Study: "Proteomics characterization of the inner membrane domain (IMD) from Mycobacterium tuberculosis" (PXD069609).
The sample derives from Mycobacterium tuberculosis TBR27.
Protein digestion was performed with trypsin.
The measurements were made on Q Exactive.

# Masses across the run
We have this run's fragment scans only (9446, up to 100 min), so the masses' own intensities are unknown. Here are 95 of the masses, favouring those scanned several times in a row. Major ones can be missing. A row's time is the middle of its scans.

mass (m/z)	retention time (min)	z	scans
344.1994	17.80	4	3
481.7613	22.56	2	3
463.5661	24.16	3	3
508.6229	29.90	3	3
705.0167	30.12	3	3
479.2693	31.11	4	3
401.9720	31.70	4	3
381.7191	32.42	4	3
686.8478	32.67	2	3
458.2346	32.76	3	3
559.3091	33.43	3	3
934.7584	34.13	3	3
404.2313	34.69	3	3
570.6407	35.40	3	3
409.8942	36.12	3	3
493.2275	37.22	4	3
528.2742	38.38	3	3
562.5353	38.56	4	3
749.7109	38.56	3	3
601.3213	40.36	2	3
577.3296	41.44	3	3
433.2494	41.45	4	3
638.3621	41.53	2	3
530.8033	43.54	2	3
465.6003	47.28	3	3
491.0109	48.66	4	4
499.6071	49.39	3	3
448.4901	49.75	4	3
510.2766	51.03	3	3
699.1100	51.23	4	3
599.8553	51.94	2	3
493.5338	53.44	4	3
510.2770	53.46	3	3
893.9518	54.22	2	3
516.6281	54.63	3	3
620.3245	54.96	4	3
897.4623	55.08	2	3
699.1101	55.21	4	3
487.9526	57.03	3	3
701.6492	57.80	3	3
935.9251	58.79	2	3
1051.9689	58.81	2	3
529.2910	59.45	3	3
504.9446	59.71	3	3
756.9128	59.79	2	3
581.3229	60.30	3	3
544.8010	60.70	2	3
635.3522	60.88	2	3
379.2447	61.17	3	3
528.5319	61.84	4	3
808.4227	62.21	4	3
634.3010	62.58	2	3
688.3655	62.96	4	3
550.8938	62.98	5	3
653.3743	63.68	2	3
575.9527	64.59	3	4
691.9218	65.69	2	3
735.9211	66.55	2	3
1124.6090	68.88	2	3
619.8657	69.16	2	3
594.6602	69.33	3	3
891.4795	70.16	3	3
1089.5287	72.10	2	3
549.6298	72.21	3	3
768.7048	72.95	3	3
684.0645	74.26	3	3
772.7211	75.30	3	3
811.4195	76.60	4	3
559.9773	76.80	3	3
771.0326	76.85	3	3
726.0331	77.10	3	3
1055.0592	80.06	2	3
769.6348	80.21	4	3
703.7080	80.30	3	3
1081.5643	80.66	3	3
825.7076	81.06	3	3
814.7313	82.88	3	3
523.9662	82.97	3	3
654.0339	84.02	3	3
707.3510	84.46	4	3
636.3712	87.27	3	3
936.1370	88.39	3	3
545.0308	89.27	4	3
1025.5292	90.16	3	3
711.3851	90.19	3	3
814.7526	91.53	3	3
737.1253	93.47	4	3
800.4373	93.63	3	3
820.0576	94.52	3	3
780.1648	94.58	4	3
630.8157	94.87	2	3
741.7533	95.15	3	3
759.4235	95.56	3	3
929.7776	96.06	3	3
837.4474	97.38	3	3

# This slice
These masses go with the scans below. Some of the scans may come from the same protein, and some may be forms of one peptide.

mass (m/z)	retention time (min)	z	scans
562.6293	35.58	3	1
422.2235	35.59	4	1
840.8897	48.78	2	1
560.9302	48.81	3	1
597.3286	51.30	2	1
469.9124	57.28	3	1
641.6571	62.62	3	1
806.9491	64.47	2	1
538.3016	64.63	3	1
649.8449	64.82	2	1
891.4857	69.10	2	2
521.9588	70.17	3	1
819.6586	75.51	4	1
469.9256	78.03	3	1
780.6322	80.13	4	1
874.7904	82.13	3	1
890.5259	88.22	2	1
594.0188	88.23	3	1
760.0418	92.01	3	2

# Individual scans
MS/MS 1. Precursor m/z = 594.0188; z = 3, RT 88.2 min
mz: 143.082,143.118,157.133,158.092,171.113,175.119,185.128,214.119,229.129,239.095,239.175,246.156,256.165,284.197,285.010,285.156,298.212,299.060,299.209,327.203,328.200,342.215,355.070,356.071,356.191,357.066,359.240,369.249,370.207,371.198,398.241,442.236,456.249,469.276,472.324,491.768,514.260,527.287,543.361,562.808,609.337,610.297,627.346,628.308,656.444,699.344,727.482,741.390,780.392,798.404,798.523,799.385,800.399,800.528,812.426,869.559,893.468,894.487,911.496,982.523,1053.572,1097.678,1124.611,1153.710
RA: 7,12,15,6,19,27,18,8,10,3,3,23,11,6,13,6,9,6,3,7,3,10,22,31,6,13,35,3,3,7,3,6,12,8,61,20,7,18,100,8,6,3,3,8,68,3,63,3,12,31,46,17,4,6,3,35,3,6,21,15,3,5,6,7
Candidate: VAIGGASAGGGLAAALALLAR
Estimated probability: 99%
Source protein: Alpha/beta hydrolase (nlhH_1, A0A045J0I3)
Labelled peaks:
- 175.119: y1
- 246.156: y2
- 359.240: y3
- 472.324: y4
- 543.361: y5
- 656.444: y6
- 727.482: y7
- 798.523: y8
- 869.559: y9
- 1153.710: y13
- 171.113: b2
- 284.197: b3
- 398.241: b5
- 469.276: b6
- 627.346: b8
- 741.390: b10
- 798.404: b11
- 911.496: b12
- 982.523: b13
- 1053.572: b14
- 1124.611: b15
- 158.092: y1-NH3
- 229.129: y2-NH3
- 342.215: y3-NH3
- 609.337: b8-H2O
- 780.392: b11-H2O
- 143.118: a2
- 143.082: internal AA
- 157.133: internal AI-CO
- 185.128: internal AI
- 214.119: internal AAA
- 256.165: internal LAA
- 285.156: internal GGGL
- 298.212: internal LAL
- 327.203: internal LAAA
- 369.249: internal ALAL

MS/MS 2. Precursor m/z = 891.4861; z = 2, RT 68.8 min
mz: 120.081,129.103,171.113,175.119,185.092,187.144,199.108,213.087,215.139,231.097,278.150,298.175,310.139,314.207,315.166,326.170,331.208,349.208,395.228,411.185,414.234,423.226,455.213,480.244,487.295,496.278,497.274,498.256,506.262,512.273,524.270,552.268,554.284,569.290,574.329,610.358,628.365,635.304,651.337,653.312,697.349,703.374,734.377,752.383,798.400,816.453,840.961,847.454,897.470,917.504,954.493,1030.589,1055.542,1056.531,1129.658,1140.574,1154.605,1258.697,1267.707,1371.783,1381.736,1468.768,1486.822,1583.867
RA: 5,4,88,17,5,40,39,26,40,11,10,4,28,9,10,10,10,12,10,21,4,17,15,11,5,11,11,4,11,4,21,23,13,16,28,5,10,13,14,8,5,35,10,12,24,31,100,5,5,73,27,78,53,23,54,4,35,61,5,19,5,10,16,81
Candidate: TPPDIEVLTLESGVGVR
Estimated probability: 99%
Source protein: Alpha/beta hydrolase (nlhH_1, A0A045J0I3)
Labelled peaks:
- 175.119: y1
- 331.208: y3
- 487.295: y5
- 574.329: y6
- 703.374: y7
- 816.453: y8
- 917.504: y9
- 1030.589: y10
- 1129.658: y11
- 1258.697: y12
- 1371.783: y13
- 1486.822: y14
- 1583.867: y15
- 840.961: y16++
- 199.108: b2
- 411.185: b4
- 524.270: b5
- 653.312: b6
- 752.383: b7
- 278.150: b3-H2O
- 506.262: b5-H2O
- 635.304: b6-H2O
- 734.377: b7-H2O
- 847.454: b8-H2O
- 171.113: a2
- 496.278: a5
- 185.092: internal PD-CO
- 213.087: internal PD
- 310.139: internal PPD
- 326.170: internal PDI
- 423.226: internal PPDI
- 455.213: internal PDIE
- 552.268: internal PPDIE
- 554.284: internal PDIEV
- 651.337: internal PPDIEV
Probable second peptide in the scan: TLVSNLVTGVTQGYTTK/2 at m/z 891.49, with b2 215.139, b3 314.207, y3 349.208, y4 512.273, y5 569.290, b6 628.365, y6 697.349, y7 798.400, y8 897.470, y9 954.493, y10 1055.542, y11 1154.605, y13 1381.736, y14 1468.768

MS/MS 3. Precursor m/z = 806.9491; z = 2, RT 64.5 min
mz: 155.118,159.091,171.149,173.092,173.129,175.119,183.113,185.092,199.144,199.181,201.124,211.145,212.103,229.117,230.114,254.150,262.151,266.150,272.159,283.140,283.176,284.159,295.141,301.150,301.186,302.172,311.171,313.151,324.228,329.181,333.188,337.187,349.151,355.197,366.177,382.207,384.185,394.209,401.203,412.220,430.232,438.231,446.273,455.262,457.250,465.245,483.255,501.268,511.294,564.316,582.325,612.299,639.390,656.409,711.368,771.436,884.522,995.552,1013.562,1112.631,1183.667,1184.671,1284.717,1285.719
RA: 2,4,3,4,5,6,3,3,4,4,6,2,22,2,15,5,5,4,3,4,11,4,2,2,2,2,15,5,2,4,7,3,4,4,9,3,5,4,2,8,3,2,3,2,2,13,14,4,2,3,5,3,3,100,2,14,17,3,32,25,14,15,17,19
Candidate: GATVTAVEIDPLLASR
Estimated probability: 99%
Source protein: Ribosomal RNA small subunit methyltransferase A (ksgA, P9WH07)
Labelled peaks:
- 175.119: y1
- 262.151: y2
- 333.188: y3
- 446.273: y4
- 656.409: y6
- 771.436: y7
- 884.522: y8
- 1013.562: y9
- 1112.631: y10
- 1183.667: y11
- 1284.717: y12
- 230.114: b3
- 329.181: b4
- 430.232: b5
- 501.268: b6
- 995.552: y9-H2O
- 212.103: b3-H2O
- 311.171: b4-H2O
- 412.220: b5-H2O
- 483.255: b6-H2O
- 582.325: b7-H2O
- 711.368: b8-H2O
- 301.186: a4
- 173.092: internal AT
- 173.129: internal TV-CO
- 183.113: internal TV-H2O
- 201.124: internal TV
- 211.145: internal PL
- 229.117: internal VE
- 254.150: internal ATV-H2O
- 272.159: internal ATV
- 284.159: internal TVT-H2O
- 302.172: internal TVT
- 324.228: internal PLL
- 401.203: internal TAVE
- 1184.671: y11 M+1
- 1285.719: y12 M+1

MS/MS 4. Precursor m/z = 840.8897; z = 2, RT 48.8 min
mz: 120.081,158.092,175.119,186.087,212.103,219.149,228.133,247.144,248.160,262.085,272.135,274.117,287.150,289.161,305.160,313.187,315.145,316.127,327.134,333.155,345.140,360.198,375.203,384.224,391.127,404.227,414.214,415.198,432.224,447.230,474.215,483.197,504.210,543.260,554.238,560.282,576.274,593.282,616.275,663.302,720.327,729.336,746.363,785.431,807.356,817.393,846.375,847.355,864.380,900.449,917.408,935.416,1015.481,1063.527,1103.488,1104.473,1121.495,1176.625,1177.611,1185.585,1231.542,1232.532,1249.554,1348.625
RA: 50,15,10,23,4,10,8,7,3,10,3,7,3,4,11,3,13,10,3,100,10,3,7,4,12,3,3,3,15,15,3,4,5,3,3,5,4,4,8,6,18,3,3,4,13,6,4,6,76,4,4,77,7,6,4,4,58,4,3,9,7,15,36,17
Candidate: NAFVQWAGSGSESANR
Estimated probability: 99%
Source protein: Ribosomal RNA small subunit methyltransferase A (ksgA, P9WH07)
Labelled peaks:
- 175.119: y1
- 289.161: y2
- 360.198: y3
- 447.230: y4
- 576.274: y5
- 663.302: y6
- 720.327: y7
- 807.356: y8
- 864.380: y9
- 935.416: y10
- 1121.495: y11
- 1249.554: y12
- 1348.625: y13
- 186.087: b2
- 333.155: b3
- 432.224: b4
- 560.282: b5
- 746.363: b6
- 817.393: b7
- 272.135: y2-NH3
- 846.375: y9-H2O
- 847.355: y9-NH3
- 917.408: y10-H2O
- 1103.488: y11-H2O
- 1104.473: y11-NH3
- 1231.542: y12-H2O
- 1232.532: y12-NH3
- 616.275: y12-H2O++
- 315.145: b3-H2O
- 316.127: b3-NH3
- 414.214: b4-H2O
- 415.198: b4-NH3
- 543.260: b5-NH3
- 729.336: b6-NH3
- 158.092: a2
- 305.160: a3
- 404.227: a4
- 219.149: internal FV-CO
- 228.133: internal VQ
- 247.144: internal FV
- 375.203: internal FVQ
- 120.081: immonium F
Probable second peptide in the scan: LAQALGINDLGNTPQR/2 at m/z 840.95, with b3 313.187, b4 384.224, y7 785.431, y8 900.449

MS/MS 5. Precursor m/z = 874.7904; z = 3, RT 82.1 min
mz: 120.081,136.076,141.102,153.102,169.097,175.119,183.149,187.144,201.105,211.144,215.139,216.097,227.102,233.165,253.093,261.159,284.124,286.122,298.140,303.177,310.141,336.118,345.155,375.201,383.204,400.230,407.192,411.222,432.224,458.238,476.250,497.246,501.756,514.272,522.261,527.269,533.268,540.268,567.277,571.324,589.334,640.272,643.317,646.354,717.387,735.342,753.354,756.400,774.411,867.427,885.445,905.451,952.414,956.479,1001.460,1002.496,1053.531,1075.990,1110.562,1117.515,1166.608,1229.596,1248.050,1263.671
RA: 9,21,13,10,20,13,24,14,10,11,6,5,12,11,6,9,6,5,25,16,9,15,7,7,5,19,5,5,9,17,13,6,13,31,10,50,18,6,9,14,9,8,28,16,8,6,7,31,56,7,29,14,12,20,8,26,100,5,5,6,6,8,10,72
Candidate: LFNTIWSGPETLPLPAEIENPQR
Estimated probability: 99%
Source protein: Hydrolase/uncharacterized protein, coenzyme F420 biosynthesis associated (A4S10_03792, A0A0E8V515)
Labelled peaks:
- 175.119: y1
- 303.177: y2
- 400.230: y3
- 514.272: y4
- 643.317: y5
- 756.400: y6
- 885.445: y7
- 956.479: y8
- 1053.531: y9
- 527.269: y9++
- 1166.608: y10
- 1263.671: y11
- 261.159: b2
- 375.201: b3
- 476.250: b4
- 589.334: b5
- 383.204: y3-NH3
- 497.246: y4-NH3
- 867.427: y7-H2O
- 458.238: b4-H2O
- 571.324: b5-H2O
- 233.165: a2
- 141.102: internal PA-CO
- 169.097: internal PA
- 183.149: internal LP-CO
- 187.144: internal TI-CO
- 211.144: internal LP
- 215.139: internal TI
- 216.097: internal NT
- 227.102: internal PE
- 284.124: internal GPE
- 298.140: internal PAE
- 411.222: internal LPAE
- 540.268: internal PAEIE
- 120.081: immonium F
Probable second peptide in the scan: YGDVTVLDHMAYDGLHDVFTDQPMGALTEQR/4 at m/z 874.40, with b3 336.118, y3 432.224, y4 533.268, y5 646.354, y6 717.387, y7 774.411, y8 905.451, y9 1002.496

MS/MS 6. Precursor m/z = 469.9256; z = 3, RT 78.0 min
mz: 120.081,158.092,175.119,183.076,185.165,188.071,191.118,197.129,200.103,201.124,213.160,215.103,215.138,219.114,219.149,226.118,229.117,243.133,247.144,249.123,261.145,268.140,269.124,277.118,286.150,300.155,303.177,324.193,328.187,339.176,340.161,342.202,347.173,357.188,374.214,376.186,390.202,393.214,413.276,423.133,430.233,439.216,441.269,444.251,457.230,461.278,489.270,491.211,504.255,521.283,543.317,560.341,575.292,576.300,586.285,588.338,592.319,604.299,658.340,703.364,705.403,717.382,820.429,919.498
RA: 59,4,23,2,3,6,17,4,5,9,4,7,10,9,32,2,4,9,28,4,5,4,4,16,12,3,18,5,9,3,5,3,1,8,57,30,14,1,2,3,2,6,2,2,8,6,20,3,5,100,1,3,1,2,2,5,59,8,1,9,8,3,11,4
Candidate: VFELVDIAFAQR
Estimated probability: 99%
Source protein: Ribosomal RNA small subunit methyltransferase A (ksgA, P9WH07)
Labelled peaks:
- 175.119: y1
- 303.177: y2
- 374.214: y3
- 521.283: y4
- 261.145: y4++
- 592.319: y5
- 705.403: y6
- 820.429: y7
- 919.498: y8
- 247.144: b2
- 376.186: b3
- 489.270: b4
- 588.338: b5
- 703.364: b6
- 158.092: y1-NH3
- 286.150: y2-NH3
- 357.188: y3-NH3
- 504.255: y4-NH3
- 575.292: y5-NH3
- 219.149: a2
- 461.278: a4
- 560.341: a5
- 185.165: internal LV-CO
- 191.118: internal AF-CO
- 200.103: internal AQ
- 201.124: internal DI-CO
- 213.160: internal LV
- 215.103: internal VD
- 215.138: internal EL-CO
- 219.114: internal AF
- 229.117: internal DI
- 243.133: internal EL
- 249.123: internal FE-CO
- 277.118: internal FE
- 300.155: internal DIA
- 324.193: internal ELV-H2O
- 328.187: internal LVD
- 342.202: internal ELV
- 347.173: internal FAQ
- 390.202: internal FEL
- 441.269: internal LVDI
- 457.230: internal ELVD
- 120.081: immonium F

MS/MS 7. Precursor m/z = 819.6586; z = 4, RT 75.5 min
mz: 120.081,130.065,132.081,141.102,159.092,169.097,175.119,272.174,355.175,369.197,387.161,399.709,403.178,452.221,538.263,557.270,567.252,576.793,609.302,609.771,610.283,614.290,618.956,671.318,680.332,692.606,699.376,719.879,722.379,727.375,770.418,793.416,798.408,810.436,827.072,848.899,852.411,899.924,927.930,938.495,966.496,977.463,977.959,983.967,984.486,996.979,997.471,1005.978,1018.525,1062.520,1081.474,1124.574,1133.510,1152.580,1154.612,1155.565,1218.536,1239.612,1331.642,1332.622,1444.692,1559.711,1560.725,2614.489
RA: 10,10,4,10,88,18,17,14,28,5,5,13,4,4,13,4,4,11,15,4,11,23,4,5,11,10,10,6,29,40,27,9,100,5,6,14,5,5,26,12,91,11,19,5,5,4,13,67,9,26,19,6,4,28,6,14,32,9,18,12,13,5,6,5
Candidate: RDDLGGLAPAWIGVGTHDLLHDEDLAYAER
Estimated probability: 99%
Source protein: Alpha/beta hydrolase (nlhH_1, A0A045J0I3)
Labelled peaks:
- 175.119: y1
- 538.263: y4
- 609.302: y5
- 722.379: y6
- 1081.474: y9
- 1218.536: y10
- 609.771: y10++
- 1331.642: y11
- 1444.692: y12
- 1559.711: y13
- 848.899: y14++
- 927.930: y16++
- 618.956: y16+++
- 977.463: y17++
- 1005.978: y18++
- 1062.520: y19++
- 1239.612: y22++
- 387.161: b3
- 557.270: b5
- 614.290: b6
- 727.375: b7
- 798.408: b8
- 399.709: b8++
- 966.496: b10
- 1152.580: b11
- 576.793: b11++
- 1155.565: b22++
- 996.979: y18-H2O++
- 997.471: y18-NH3++
- 699.376: a7
- 770.418: a8
- 938.495: a10
- 1124.574: a11
- 141.102: internal AP-CO
- 169.097: internal AP
- 355.175: internal PAW
- 159.092: immonium W
- 977.959: y17++ M+1
- 1560.725: y13 M+1

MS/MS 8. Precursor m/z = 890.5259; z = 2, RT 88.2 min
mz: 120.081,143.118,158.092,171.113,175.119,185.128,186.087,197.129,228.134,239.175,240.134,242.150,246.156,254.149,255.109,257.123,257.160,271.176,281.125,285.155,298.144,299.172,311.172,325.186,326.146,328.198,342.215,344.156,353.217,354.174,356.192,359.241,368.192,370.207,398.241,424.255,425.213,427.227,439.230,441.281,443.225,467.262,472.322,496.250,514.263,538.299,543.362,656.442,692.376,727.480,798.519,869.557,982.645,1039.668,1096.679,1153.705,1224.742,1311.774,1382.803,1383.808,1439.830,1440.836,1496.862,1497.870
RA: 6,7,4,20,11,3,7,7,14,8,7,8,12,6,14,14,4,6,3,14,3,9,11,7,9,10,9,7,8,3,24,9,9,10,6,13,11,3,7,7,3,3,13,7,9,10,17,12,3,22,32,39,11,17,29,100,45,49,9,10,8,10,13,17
The same neutral mass as scan 1, at another charge and at about the same time. Shared peaks include that scan's y3, y4, y5, y6, y7, y8, y9 and y13.
Candidate: VAIGGASAGGGLAAALALLAR
Estimated probability: 99%
Source protein: Alpha/beta hydrolase (nlhH_1, A0A045J0I3)
Labelled peaks:
- 175.119: y1
- 246.156: y2
- 359.241: y3
- 472.322: y4
- 543.362: y5
- 656.442: y6
- 727.480: y7
- 798.519: y8
- 869.557: y9
- 982.645: y10
- 1039.668: y11
- 1096.679: y12
- 1153.705: y13
- 1224.742: y14
- 1311.774: y15
- 1382.803: y16
- 1439.830: y17
- 1496.862: y18
- 171.113: b2
- 398.241: b5
- 158.092: y1-NH3
- 342.215: y3-NH3
- 538.299: b7-H2O
- 143.118: a2
- 185.128: internal AI
- 186.087: internal GGA
- 228.134: internal IGG
- 242.150: internal AIG
- 285.155: internal GGGL
- 299.172: internal AIGG
- 1383.808: y16 M+1
- 1440.836: y17 M+1
- 1497.870: y18 M+1

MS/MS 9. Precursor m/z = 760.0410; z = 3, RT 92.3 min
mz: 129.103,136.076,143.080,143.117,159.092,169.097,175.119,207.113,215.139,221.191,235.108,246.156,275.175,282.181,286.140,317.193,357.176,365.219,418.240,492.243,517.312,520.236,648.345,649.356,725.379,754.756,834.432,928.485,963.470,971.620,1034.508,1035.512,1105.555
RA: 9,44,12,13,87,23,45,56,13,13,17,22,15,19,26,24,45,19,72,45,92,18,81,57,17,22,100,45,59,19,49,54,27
Candidate: AYDGLPALTAAEAAEWMVTAAR
Estimated probability: 99%
Source protein: Fatty acyl-CoA reductase Rv0547c (Rv0547c, O06413)
Labelled peaks:
- 175.119: y1
- 246.156: y2
- 317.193: y3
- 418.240: y4
- 517.312: y5
- 648.345: y6
- 834.432: y7
- 963.470: y8
- 1034.508: y9
- 1105.555: y10
- 235.108: b2
- 520.236: b5
- 207.113: a2
- 492.243: a5
- 143.080: internal AA
- 169.097: internal PA
- 215.139: internal LT
- 282.181: internal LPA
- 286.140: internal DGL
- 136.076: immonium Y
- 159.092: immonium W
- 649.356: y6 M+1
- 1035.512: y9 M+1

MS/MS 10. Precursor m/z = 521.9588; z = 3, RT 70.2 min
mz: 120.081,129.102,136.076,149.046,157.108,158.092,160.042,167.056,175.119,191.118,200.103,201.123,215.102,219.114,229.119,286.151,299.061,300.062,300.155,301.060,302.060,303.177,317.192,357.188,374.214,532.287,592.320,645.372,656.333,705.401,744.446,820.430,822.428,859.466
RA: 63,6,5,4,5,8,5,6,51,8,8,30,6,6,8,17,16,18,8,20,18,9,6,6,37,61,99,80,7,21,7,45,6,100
Relative to scan 6, this peptide measures about 156.10 Da heavier. Shared peaks include scan 6's y1, y2, y3, y5, y6 and y7. Moved by the same mass: scan 6's b3 to 532.287 (b4 here), b4 to 645.372 (b5 here), b5 to 744.446 (b6 here), b6 to 859.466 (b7 here).
Candidate: RVFELVDIAFAQR
Estimated probability: 99%
Source protein: Ribosomal RNA small subunit methyltransferase A (ksgA, P9WH07)
Labelled peaks:
- 175.119: y1
- 303.177: y2
- 374.214: y3
- 592.320: y5
- 705.401: y6
- 820.430: y7
- 532.287: b4
- 645.372: b5
- 744.446: b6
- 859.466: b7
- 157.108: y1-H2O
- 158.092: y1-NH3
- 286.151: y2-NH3
- 357.188: y3-NH3
- 120.081: b2-NH3++
- 191.118: internal AF-CO
- 200.103: internal AQ
- 201.123: internal DI-CO
- 215.102: internal VD
- 219.114: internal AF
- 229.119: internal DI
- 300.155: internal DIA

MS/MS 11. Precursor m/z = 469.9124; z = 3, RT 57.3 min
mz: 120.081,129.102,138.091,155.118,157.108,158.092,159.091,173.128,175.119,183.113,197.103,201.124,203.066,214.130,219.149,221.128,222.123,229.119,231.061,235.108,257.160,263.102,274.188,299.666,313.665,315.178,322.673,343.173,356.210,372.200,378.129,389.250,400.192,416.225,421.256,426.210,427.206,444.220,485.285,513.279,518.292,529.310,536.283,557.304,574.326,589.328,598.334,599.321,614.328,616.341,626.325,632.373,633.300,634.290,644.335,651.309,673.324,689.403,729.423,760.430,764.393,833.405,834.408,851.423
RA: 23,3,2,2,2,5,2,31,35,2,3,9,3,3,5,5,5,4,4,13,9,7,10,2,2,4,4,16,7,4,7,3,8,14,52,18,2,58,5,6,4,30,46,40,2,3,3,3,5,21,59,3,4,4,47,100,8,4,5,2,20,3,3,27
Candidate: RGETLSIDDFVR
Estimated probability: 99%
Source protein: Ribosomal RNA small subunit methyltransferase A (ksgA, P9WH07)
Labelled peaks:
- 175.119: y1
- 274.188: y2
- 421.256: y3
- 536.283: y4
- 651.309: y5
- 764.393: y6
- 851.423: y7
- 214.130: b2
- 343.173: b3
- 444.220: b4
- 557.304: b5
- 644.335: b6
- 322.673: b6++
- 157.108: y1-H2O
- 158.092: y1-NH3
- 257.160: y2-NH3
- 633.300: y5-H2O
- 834.408: y7-NH3
- 197.103: b2-NH3
- 313.665: b6-H2O++
- 315.178: a3
- 416.225: a4
- 529.310: a5
- 616.341: a6
- 173.128: internal LS-CO
- 183.113: internal LS-H2O
- 201.124: internal LS
- 203.066: internal DD-CO
- 229.119: internal ID
- 231.061: internal DD
- 235.108: internal DF-CO
- 263.102: internal DF
- 378.129: internal DDF
- 120.081: immonium F

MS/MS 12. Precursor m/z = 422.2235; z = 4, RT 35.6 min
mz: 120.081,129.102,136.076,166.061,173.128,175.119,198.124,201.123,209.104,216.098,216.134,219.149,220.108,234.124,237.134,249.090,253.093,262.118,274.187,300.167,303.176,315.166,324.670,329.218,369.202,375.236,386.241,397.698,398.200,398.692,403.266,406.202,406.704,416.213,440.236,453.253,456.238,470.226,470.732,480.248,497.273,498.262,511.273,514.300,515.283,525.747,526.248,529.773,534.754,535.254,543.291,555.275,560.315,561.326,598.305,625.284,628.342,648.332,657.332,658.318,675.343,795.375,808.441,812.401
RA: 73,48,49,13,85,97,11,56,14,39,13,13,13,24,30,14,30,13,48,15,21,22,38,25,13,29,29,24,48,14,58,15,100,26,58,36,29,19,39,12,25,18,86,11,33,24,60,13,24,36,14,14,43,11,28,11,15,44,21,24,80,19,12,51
Candidate: KSLGQNFVHDANTVR
Estimated probability: 99%
Source protein: Ribosomal RNA small subunit methyltransferase A (ksgA, P9WH07)
Labelled peaks:
- 175.119: y1
- 274.187: y2
- 375.236: y3
- 560.315: y5
- 675.343: y6
- 812.401: y7
- 406.704: y7++
- 456.238: y8++
- 529.773: y9++
- 216.134: b2
- 329.218: b3
- 386.241: b4
- 514.300: b5
- 628.342: b6
- 543.291: y5-NH3
- 657.332: y6-H2O
- 658.318: y6-NH3
- 795.375: y7-NH3
- 397.698: y7-H2O++
- 198.124: b2-H2O
- 497.273: b5-NH3
- 555.275: b10-NH3++
- 216.098: internal NT
- 234.124: internal NF-CO
- 237.134: internal VH
- 253.093: internal HD
- 262.118: internal NF
- 315.166: internal NTV
- 120.081: immonium F
- 561.326: y5 M+1
Probable second peptide in the scan: TVTNVVEGAYHAHQR/4 at m/z 421.22, with b2 201.123, y2 303.176, b4 416.213, y3 440.236, y4 511.273, b5 515.283, y5 648.332

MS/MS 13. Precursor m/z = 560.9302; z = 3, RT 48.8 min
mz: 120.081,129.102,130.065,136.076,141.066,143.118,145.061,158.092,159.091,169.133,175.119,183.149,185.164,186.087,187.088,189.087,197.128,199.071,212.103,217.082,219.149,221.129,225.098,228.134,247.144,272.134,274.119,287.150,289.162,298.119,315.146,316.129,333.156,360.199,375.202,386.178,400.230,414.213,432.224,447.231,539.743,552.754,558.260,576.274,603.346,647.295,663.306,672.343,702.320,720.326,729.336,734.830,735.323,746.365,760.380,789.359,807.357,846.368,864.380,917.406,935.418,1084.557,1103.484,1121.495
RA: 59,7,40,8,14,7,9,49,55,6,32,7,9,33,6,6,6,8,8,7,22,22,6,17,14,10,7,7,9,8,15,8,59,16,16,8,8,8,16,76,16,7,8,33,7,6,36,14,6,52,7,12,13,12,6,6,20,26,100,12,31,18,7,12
Same neutral mass as scan 4, in a different charge state and at about the same time. The peaks in common include that scan's y4, y5, y6, y7, y8, y9, y10 and y11.
Candidate: NAFVQWAGSGSESANR
Estimated probability: 99%
Source protein: Ribosomal RNA small subunit methyltransferase A (ksgA, P9WH07)
Labelled peaks:
- 175.119: y1
- 289.162: y2
- 360.199: y3
- 447.231: y4
- 576.274: y5
- 663.306: y6
- 720.326: y7
- 807.357: y8
- 864.380: y9
- 935.418: y10
- 1121.495: y11
- 186.087: b2
- 333.156: b3
- 432.224: b4
- 746.365: b6
- 272.134: y2-NH3
- 558.260: y5-H2O
- 702.320: y7-H2O
- 846.368: y9-H2O
- 917.406: y10-H2O
- 1103.484: y11-H2O
- 315.146: b3-H2O
- 316.129: b3-NH3
- 414.213: b4-H2O
- 729.336: b6-NH3
- 158.092: a2
- 145.061: internal GS
- 189.087: internal SE-CO
- 199.071: internal SE-H2O
- 217.082: internal SE
- 219.149: internal FV-CO
- 228.134: internal VQ
- 247.144: internal FV
- 375.202: internal FVQ
- 386.178: internal QWA
- 120.081: immonium F
- 159.091: immonium W
- 187.088: b2 M+1

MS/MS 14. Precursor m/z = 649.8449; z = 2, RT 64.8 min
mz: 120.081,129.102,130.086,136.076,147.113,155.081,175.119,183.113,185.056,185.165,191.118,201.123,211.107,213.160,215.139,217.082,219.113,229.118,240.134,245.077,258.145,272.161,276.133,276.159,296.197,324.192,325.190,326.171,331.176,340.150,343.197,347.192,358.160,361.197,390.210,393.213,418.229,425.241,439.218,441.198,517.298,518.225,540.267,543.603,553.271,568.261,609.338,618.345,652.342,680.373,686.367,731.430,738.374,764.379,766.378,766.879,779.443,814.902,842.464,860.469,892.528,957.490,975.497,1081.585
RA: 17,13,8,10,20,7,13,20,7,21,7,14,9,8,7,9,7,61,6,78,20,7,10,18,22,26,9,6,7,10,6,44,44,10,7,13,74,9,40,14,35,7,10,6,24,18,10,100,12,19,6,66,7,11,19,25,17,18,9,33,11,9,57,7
Candidate: [-17.0265]-QVIDELTVAAEK
Estimated probability: 99%
Source protein: Hydrolase/uncharacterized protein, coenzyme F420 biosynthesis associated (A4S10_03792, A0A0E8V515)
Labelled peaks:
- 147.113: y1
- 347.192: y3
- 418.229: y4
- 517.298: y5
- 618.345: y6
- 731.430: y7
- 860.469: y8
- 975.497: y9
- 211.107: b2
- 324.192: b3
- 439.218: b4
- 568.261: b5
- 129.102: y1-H2O
- 130.086: y1-NH3
- 258.145: y2-H2O
- 842.464: y8-H2O
- 957.490: y9-H2O
- 764.379: b7-H2O
- 183.113: a2
- 296.197: a3
- 540.267: a5
- 185.165: internal VI-CO
- 201.123: internal TV
- 213.160: internal VI
- 215.139: internal LT
- 217.082: internal DE-CO
- 229.118: internal ID
- 245.077: internal DE
- 272.161: internal TVA
- 340.150: internal IDE-H2O
- 343.197: internal TVAA
- 358.160: internal IDE
- 325.190: b3 M+1

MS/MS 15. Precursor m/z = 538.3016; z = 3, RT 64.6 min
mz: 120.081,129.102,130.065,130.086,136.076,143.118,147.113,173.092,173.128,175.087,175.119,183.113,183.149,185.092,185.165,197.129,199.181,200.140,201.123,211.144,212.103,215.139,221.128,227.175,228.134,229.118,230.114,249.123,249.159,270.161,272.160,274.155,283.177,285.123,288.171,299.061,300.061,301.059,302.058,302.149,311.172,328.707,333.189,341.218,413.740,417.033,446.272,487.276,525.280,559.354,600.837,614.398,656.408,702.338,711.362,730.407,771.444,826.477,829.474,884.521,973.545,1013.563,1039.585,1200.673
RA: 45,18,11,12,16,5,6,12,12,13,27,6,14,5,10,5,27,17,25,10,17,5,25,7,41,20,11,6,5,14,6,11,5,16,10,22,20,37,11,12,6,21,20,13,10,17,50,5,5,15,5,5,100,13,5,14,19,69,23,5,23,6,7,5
The same neutral mass as scan 3, in a different charge state and at about the same time. Shared peaks include scan 3's b3, y1, y3, y4, y6, y7, y8 and y9.
Candidate: GATVTAVEIDPLLASR
Estimated probability: 99%
Source protein: Ribosomal RNA small subunit methyltransferase A (ksgA, P9WH07)
Labelled peaks:
- 175.119: y1
- 333.189: y3
- 446.272: y4
- 559.354: y5
- 656.408: y6
- 328.707: y6++
- 771.444: y7
- 884.521: y8
- 1013.563: y9
- 230.114: b3
- 212.103: b3-H2O
- 311.172: b4-H2O
- 711.362: b8-H2O
- 272.160: internal ATV

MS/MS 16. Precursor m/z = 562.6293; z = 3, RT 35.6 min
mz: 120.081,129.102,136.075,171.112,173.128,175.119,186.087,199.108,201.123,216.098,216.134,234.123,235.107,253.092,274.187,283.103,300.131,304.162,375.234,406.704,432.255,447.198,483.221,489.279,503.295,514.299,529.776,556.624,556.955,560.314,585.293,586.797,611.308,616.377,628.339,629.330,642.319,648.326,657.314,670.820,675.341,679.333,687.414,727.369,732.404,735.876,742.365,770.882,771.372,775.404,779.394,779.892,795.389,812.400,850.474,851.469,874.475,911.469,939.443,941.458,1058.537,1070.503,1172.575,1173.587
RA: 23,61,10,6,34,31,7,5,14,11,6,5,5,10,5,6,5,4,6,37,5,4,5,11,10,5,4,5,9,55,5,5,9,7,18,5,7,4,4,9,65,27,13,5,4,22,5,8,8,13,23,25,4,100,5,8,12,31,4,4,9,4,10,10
Same neutral mass as scan 12, in a different charge state and at about the same time. Recurring here: scan 12's y1, y2, y3, y5, y6, y7, y7++ and y9++.
Candidate: KSLGQNFVHDANTVR
Estimated probability: 99%
Source protein: Ribosomal RNA small subunit methyltransferase A (ksgA, P9WH07)
Labelled peaks:
- 175.119: y1
- 274.187: y2
- 375.234: y3
- 489.279: y4
- 560.314: y5
- 675.341: y6
- 812.400: y7
- 406.704: y7++
- 911.469: y8
- 1058.537: y9
- 529.776: y9++
- 1172.575: y10
- 586.797: y10++
- 679.333: y12++
- 735.876: y13++
- 779.394: y14++
- 216.134: b2
- 514.299: b5
- 628.339: b6
- 775.404: b7
- 874.475: b8
- 670.820: y12-NH3++
- 770.882: y14-NH3++
- 199.108: b2-NH3
- 556.624: prec-H2O+++
- 556.955: prec-NH3+++
- 171.112: internal LG
- 173.128: internal SL-CO
- 186.087: internal GQ
- 201.123: internal SL
- 216.098: internal NT
- 253.092: internal HD
- 300.131: internal GQN
- 447.198: internal GQNF
- 120.081: immonium F
- 771.372: y14-NH3++ M+1
- 779.892: y14++ M+1
- 1173.587: y10 M+1

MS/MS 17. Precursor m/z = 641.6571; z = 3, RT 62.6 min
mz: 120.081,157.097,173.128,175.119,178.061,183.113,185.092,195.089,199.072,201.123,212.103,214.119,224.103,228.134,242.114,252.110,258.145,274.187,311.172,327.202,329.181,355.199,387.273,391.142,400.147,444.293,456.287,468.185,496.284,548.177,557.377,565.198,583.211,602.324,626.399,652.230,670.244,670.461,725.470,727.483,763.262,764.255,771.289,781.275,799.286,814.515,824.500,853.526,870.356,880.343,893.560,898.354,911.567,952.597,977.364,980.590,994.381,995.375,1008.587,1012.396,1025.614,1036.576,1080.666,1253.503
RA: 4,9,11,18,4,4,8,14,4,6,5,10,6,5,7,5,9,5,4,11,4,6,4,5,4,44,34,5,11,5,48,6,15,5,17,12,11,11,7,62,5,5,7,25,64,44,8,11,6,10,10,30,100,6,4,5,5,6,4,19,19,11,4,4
Candidate: GHGTDDSEVNPSGILGLVR
Estimated probability: 99%
Source protein: Hydrolase/uncharacterized protein, coenzyme F420 biosynthesis associated (A4S10_03792, A0A0E8V515)
Labelled peaks:
- 175.119: y1
- 274.187: y2
- 387.273: y3
- 444.293: y4
- 557.377: y5
- 670.461: y6
- 727.483: y7
- 814.515: y8
- 911.567: y9
- 456.287: y9++
- 1025.614: y10
- 195.089: b2
- 252.110: b3
- 468.185: b5
- 583.211: b6
- 670.244: b7
- 799.286: b8
- 400.147: b8++
- 898.354: b9
- 1012.396: b10
- 1253.503: b13
- 893.560: y9-H2O
- 1008.587: y10-NH3
- 565.198: b6-H2O
- 652.230: b7-H2O
- 781.275: b8-H2O
- 391.142: b8-H2O++
- 880.343: b9-H2O
- 994.381: b10-H2O
- 995.375: b10-NH3
- 771.289: a8
- 870.356: a9
- 157.097: internal PS-CO
- 185.092: internal PS
- 212.103: internal NP
- 214.119: internal VN
- 224.103: internal PSG-H2O
- 242.114: internal PSG
- 258.145: internal SGI
- 311.172: internal VNP
- 355.199: internal PSGI

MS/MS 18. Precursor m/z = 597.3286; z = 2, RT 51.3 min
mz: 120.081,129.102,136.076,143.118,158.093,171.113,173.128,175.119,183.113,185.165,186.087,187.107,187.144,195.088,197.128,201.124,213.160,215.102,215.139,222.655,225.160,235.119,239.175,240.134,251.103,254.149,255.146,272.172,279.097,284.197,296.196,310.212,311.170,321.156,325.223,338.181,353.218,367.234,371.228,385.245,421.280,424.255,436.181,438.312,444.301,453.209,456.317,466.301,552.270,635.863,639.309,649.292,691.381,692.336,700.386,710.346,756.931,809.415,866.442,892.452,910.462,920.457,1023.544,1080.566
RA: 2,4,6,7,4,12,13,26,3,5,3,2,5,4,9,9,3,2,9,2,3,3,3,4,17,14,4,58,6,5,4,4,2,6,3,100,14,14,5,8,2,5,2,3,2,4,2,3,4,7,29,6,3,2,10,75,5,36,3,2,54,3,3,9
Candidate: LGITVASVDYR
Estimated probability: 99%
Source protein: Alpha/beta hydrolase (nlhH_1, A0A045J0I3)
Labelled peaks:
- 175.119: y1
- 338.181: y2
- 453.209: y3
- 639.309: y5
- 710.346: y6
- 809.415: y7
- 910.462: y8
- 1023.544: y9
- 1080.566: y10
- 171.113: b2
- 284.197: b3
- 385.245: b4
- 158.093: y1-NH3
- 321.156: y2-NH3
- 436.181: y3-NH3
- 692.336: y6-H2O
- 892.452: y8-H2O
- 367.234: b4-H2O
- 466.301: b5-H2O
- 143.118: a2
- 173.128: internal TV-CO
- 183.113: internal TV-H2O
- 187.107: internal SV
- 187.144: internal IT-CO
- 197.128: internal IT-H2O
- 201.124: internal TV
- 215.102: internal VD
- 215.139: internal IT
- 251.103: internal DY-CO
- 279.097: internal DY
- 371.228: internal GITV
- 136.076: immonium Y

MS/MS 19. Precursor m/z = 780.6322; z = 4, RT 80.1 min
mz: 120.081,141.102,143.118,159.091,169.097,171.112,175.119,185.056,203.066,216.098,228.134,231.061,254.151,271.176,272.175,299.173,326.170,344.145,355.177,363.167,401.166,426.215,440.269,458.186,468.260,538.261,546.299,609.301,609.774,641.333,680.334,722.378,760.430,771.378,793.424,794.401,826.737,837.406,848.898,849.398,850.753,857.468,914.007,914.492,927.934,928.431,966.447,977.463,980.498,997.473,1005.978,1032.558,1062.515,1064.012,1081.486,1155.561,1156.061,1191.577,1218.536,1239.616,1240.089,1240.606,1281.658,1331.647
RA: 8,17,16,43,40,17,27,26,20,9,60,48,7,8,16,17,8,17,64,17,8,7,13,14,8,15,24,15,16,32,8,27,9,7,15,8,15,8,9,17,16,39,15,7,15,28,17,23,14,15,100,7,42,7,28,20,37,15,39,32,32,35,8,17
Compared with scan 7, this peptide measures about 156.11 Da lighter. Recurring here: that scan's y10++, y11, y14++, y16++, y17++, y18++, y19++ and y22++. Moved by the same mass: that scan's b3 to 231.061 (b2 here), b5 to 401.166 (b4 here), b6 to 458.186 (b5 here).
Candidate: DDLGGLAPAWIGVGTHDLLHDEDLAYAER
Estimated probability: 99%
Source protein: Alpha/beta hydrolase (nlhH_1, A0A045J0I3)
Labelled peaks:
- 175.119: y1
- 538.261: y4
- 609.301: y5
- 722.378: y6
- 837.406: y7
- 966.447: y8
- 1081.486: y9
- 1218.536: y10
- 609.774: y10++
- 1331.647: y11
- 848.898: y14++
- 927.934: y16++
- 977.463: y17++
- 1005.978: y18++
- 1062.515: y19++
- 1155.561: y20++
- 794.401: y21+++
- 1239.616: y22++
- 826.737: y22+++
- 231.061: b2
- 344.145: b3
- 401.166: b4
- 458.186: b5
- 680.334: b20+++
- 771.378: y13-H2O++
- 997.473: y18-NH3++
- 203.066: a2
- 141.102: internal AP-CO
- 143.118: internal LG-CO
- 169.097: internal AP
- 171.112: internal LG
- 228.134: internal LGG
- 299.173: internal GGLA
- 355.177: internal PAW
- 426.215: internal APAW
- 468.260: internal PAWI
- 159.091: immonium W
- 849.398: y14++ M+1
- 928.431: y16++ M+1
- 1156.061: y20++ M+1

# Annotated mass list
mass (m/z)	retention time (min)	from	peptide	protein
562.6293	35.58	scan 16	KSLGQNFVHDANTVR	ksgA
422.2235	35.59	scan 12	KSLGQNFVHDANTVR	ksgA
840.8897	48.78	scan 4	NAFVQWAGSGSESANR	ksgA
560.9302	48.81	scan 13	NAFVQWAGSGSESANR	ksgA
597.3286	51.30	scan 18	LGITVASVDYR	Alpha/beta hydrolase (A0A045J0I3)
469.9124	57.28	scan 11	RGETLSIDDFVR	ksgA
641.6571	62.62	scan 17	GHGTDDSEVNPSGILGLVR	Hydrolase/uncharacterized protein, coenzyme F420 biosynthesis associated (A0A0E8V515)
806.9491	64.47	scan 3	GATVTAVEIDPLLASR	ksgA
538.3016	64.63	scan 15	GATVTAVEIDPLLASR	ksgA
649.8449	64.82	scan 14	[-17.0265]-QVIDELTVAAEK	Hydrolase/uncharacterized protein, coenzyme F420 biosynthesis associated (A0A0E8V515)
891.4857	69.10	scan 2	TPPDIEVLTLESGVGVR	Alpha/beta hydrolase (A0A045J0I3)
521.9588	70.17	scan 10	RVFELVDIAFAQR	ksgA
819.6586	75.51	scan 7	RDDLGGLAPAWIGVGTHDLLHDEDLAYAER	Alpha/beta hydrolase (A0A045J0I3)
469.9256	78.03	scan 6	VFELVDIAFAQR	ksgA
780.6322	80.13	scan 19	DDLGGLAPAWIGVGTHDLLHDEDLAYAER	Alpha/beta hydrolase (A0A045J0I3)
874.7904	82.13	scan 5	LFNTIWSGPETLPLPAEIENPQR	Hydrolase/uncharacterized protein, coenzyme F420 biosynthesis associated (A0A0E8V515)
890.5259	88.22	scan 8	VAIGGASAGGGLAAALALLAR	Alpha/beta hydrolase (A0A045J0I3)
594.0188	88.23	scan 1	VAIGGASAGGGLAAALALLAR	Alpha/beta hydrolase (A0A045J0I3)
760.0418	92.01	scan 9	AYDGLPALTAAEAAEWMVTAAR	Rv0547c

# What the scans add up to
- Scans 1, 2, 7, 8, 18 and 19: 5 peptides of Alpha/beta hydrolase (nlhH_1, A0A045J0I3). These scans cover residues 44-60, 101-111, 143-163 and 222-251 of its 302 residues.
- Scans 3, 4, 6, 10, 11, 12, 13, 15 and 16: 6 peptides of Ribosomal RNA small subunit methyltransferase A (ksgA, P9WH07). These scans cover residues 32-46, 78-93, 232-244, 250-265 and 276-287 of its 317 residues.
- Scans 5, 14 and 17: 3 peptides of Hydrolase/uncharacterized protein, coenzyme F420 biosynthesis associated (A4S10_03792, A0A0E8V515). These scans cover residues 46-57, 218-236 and 329-351 of its 357 residues.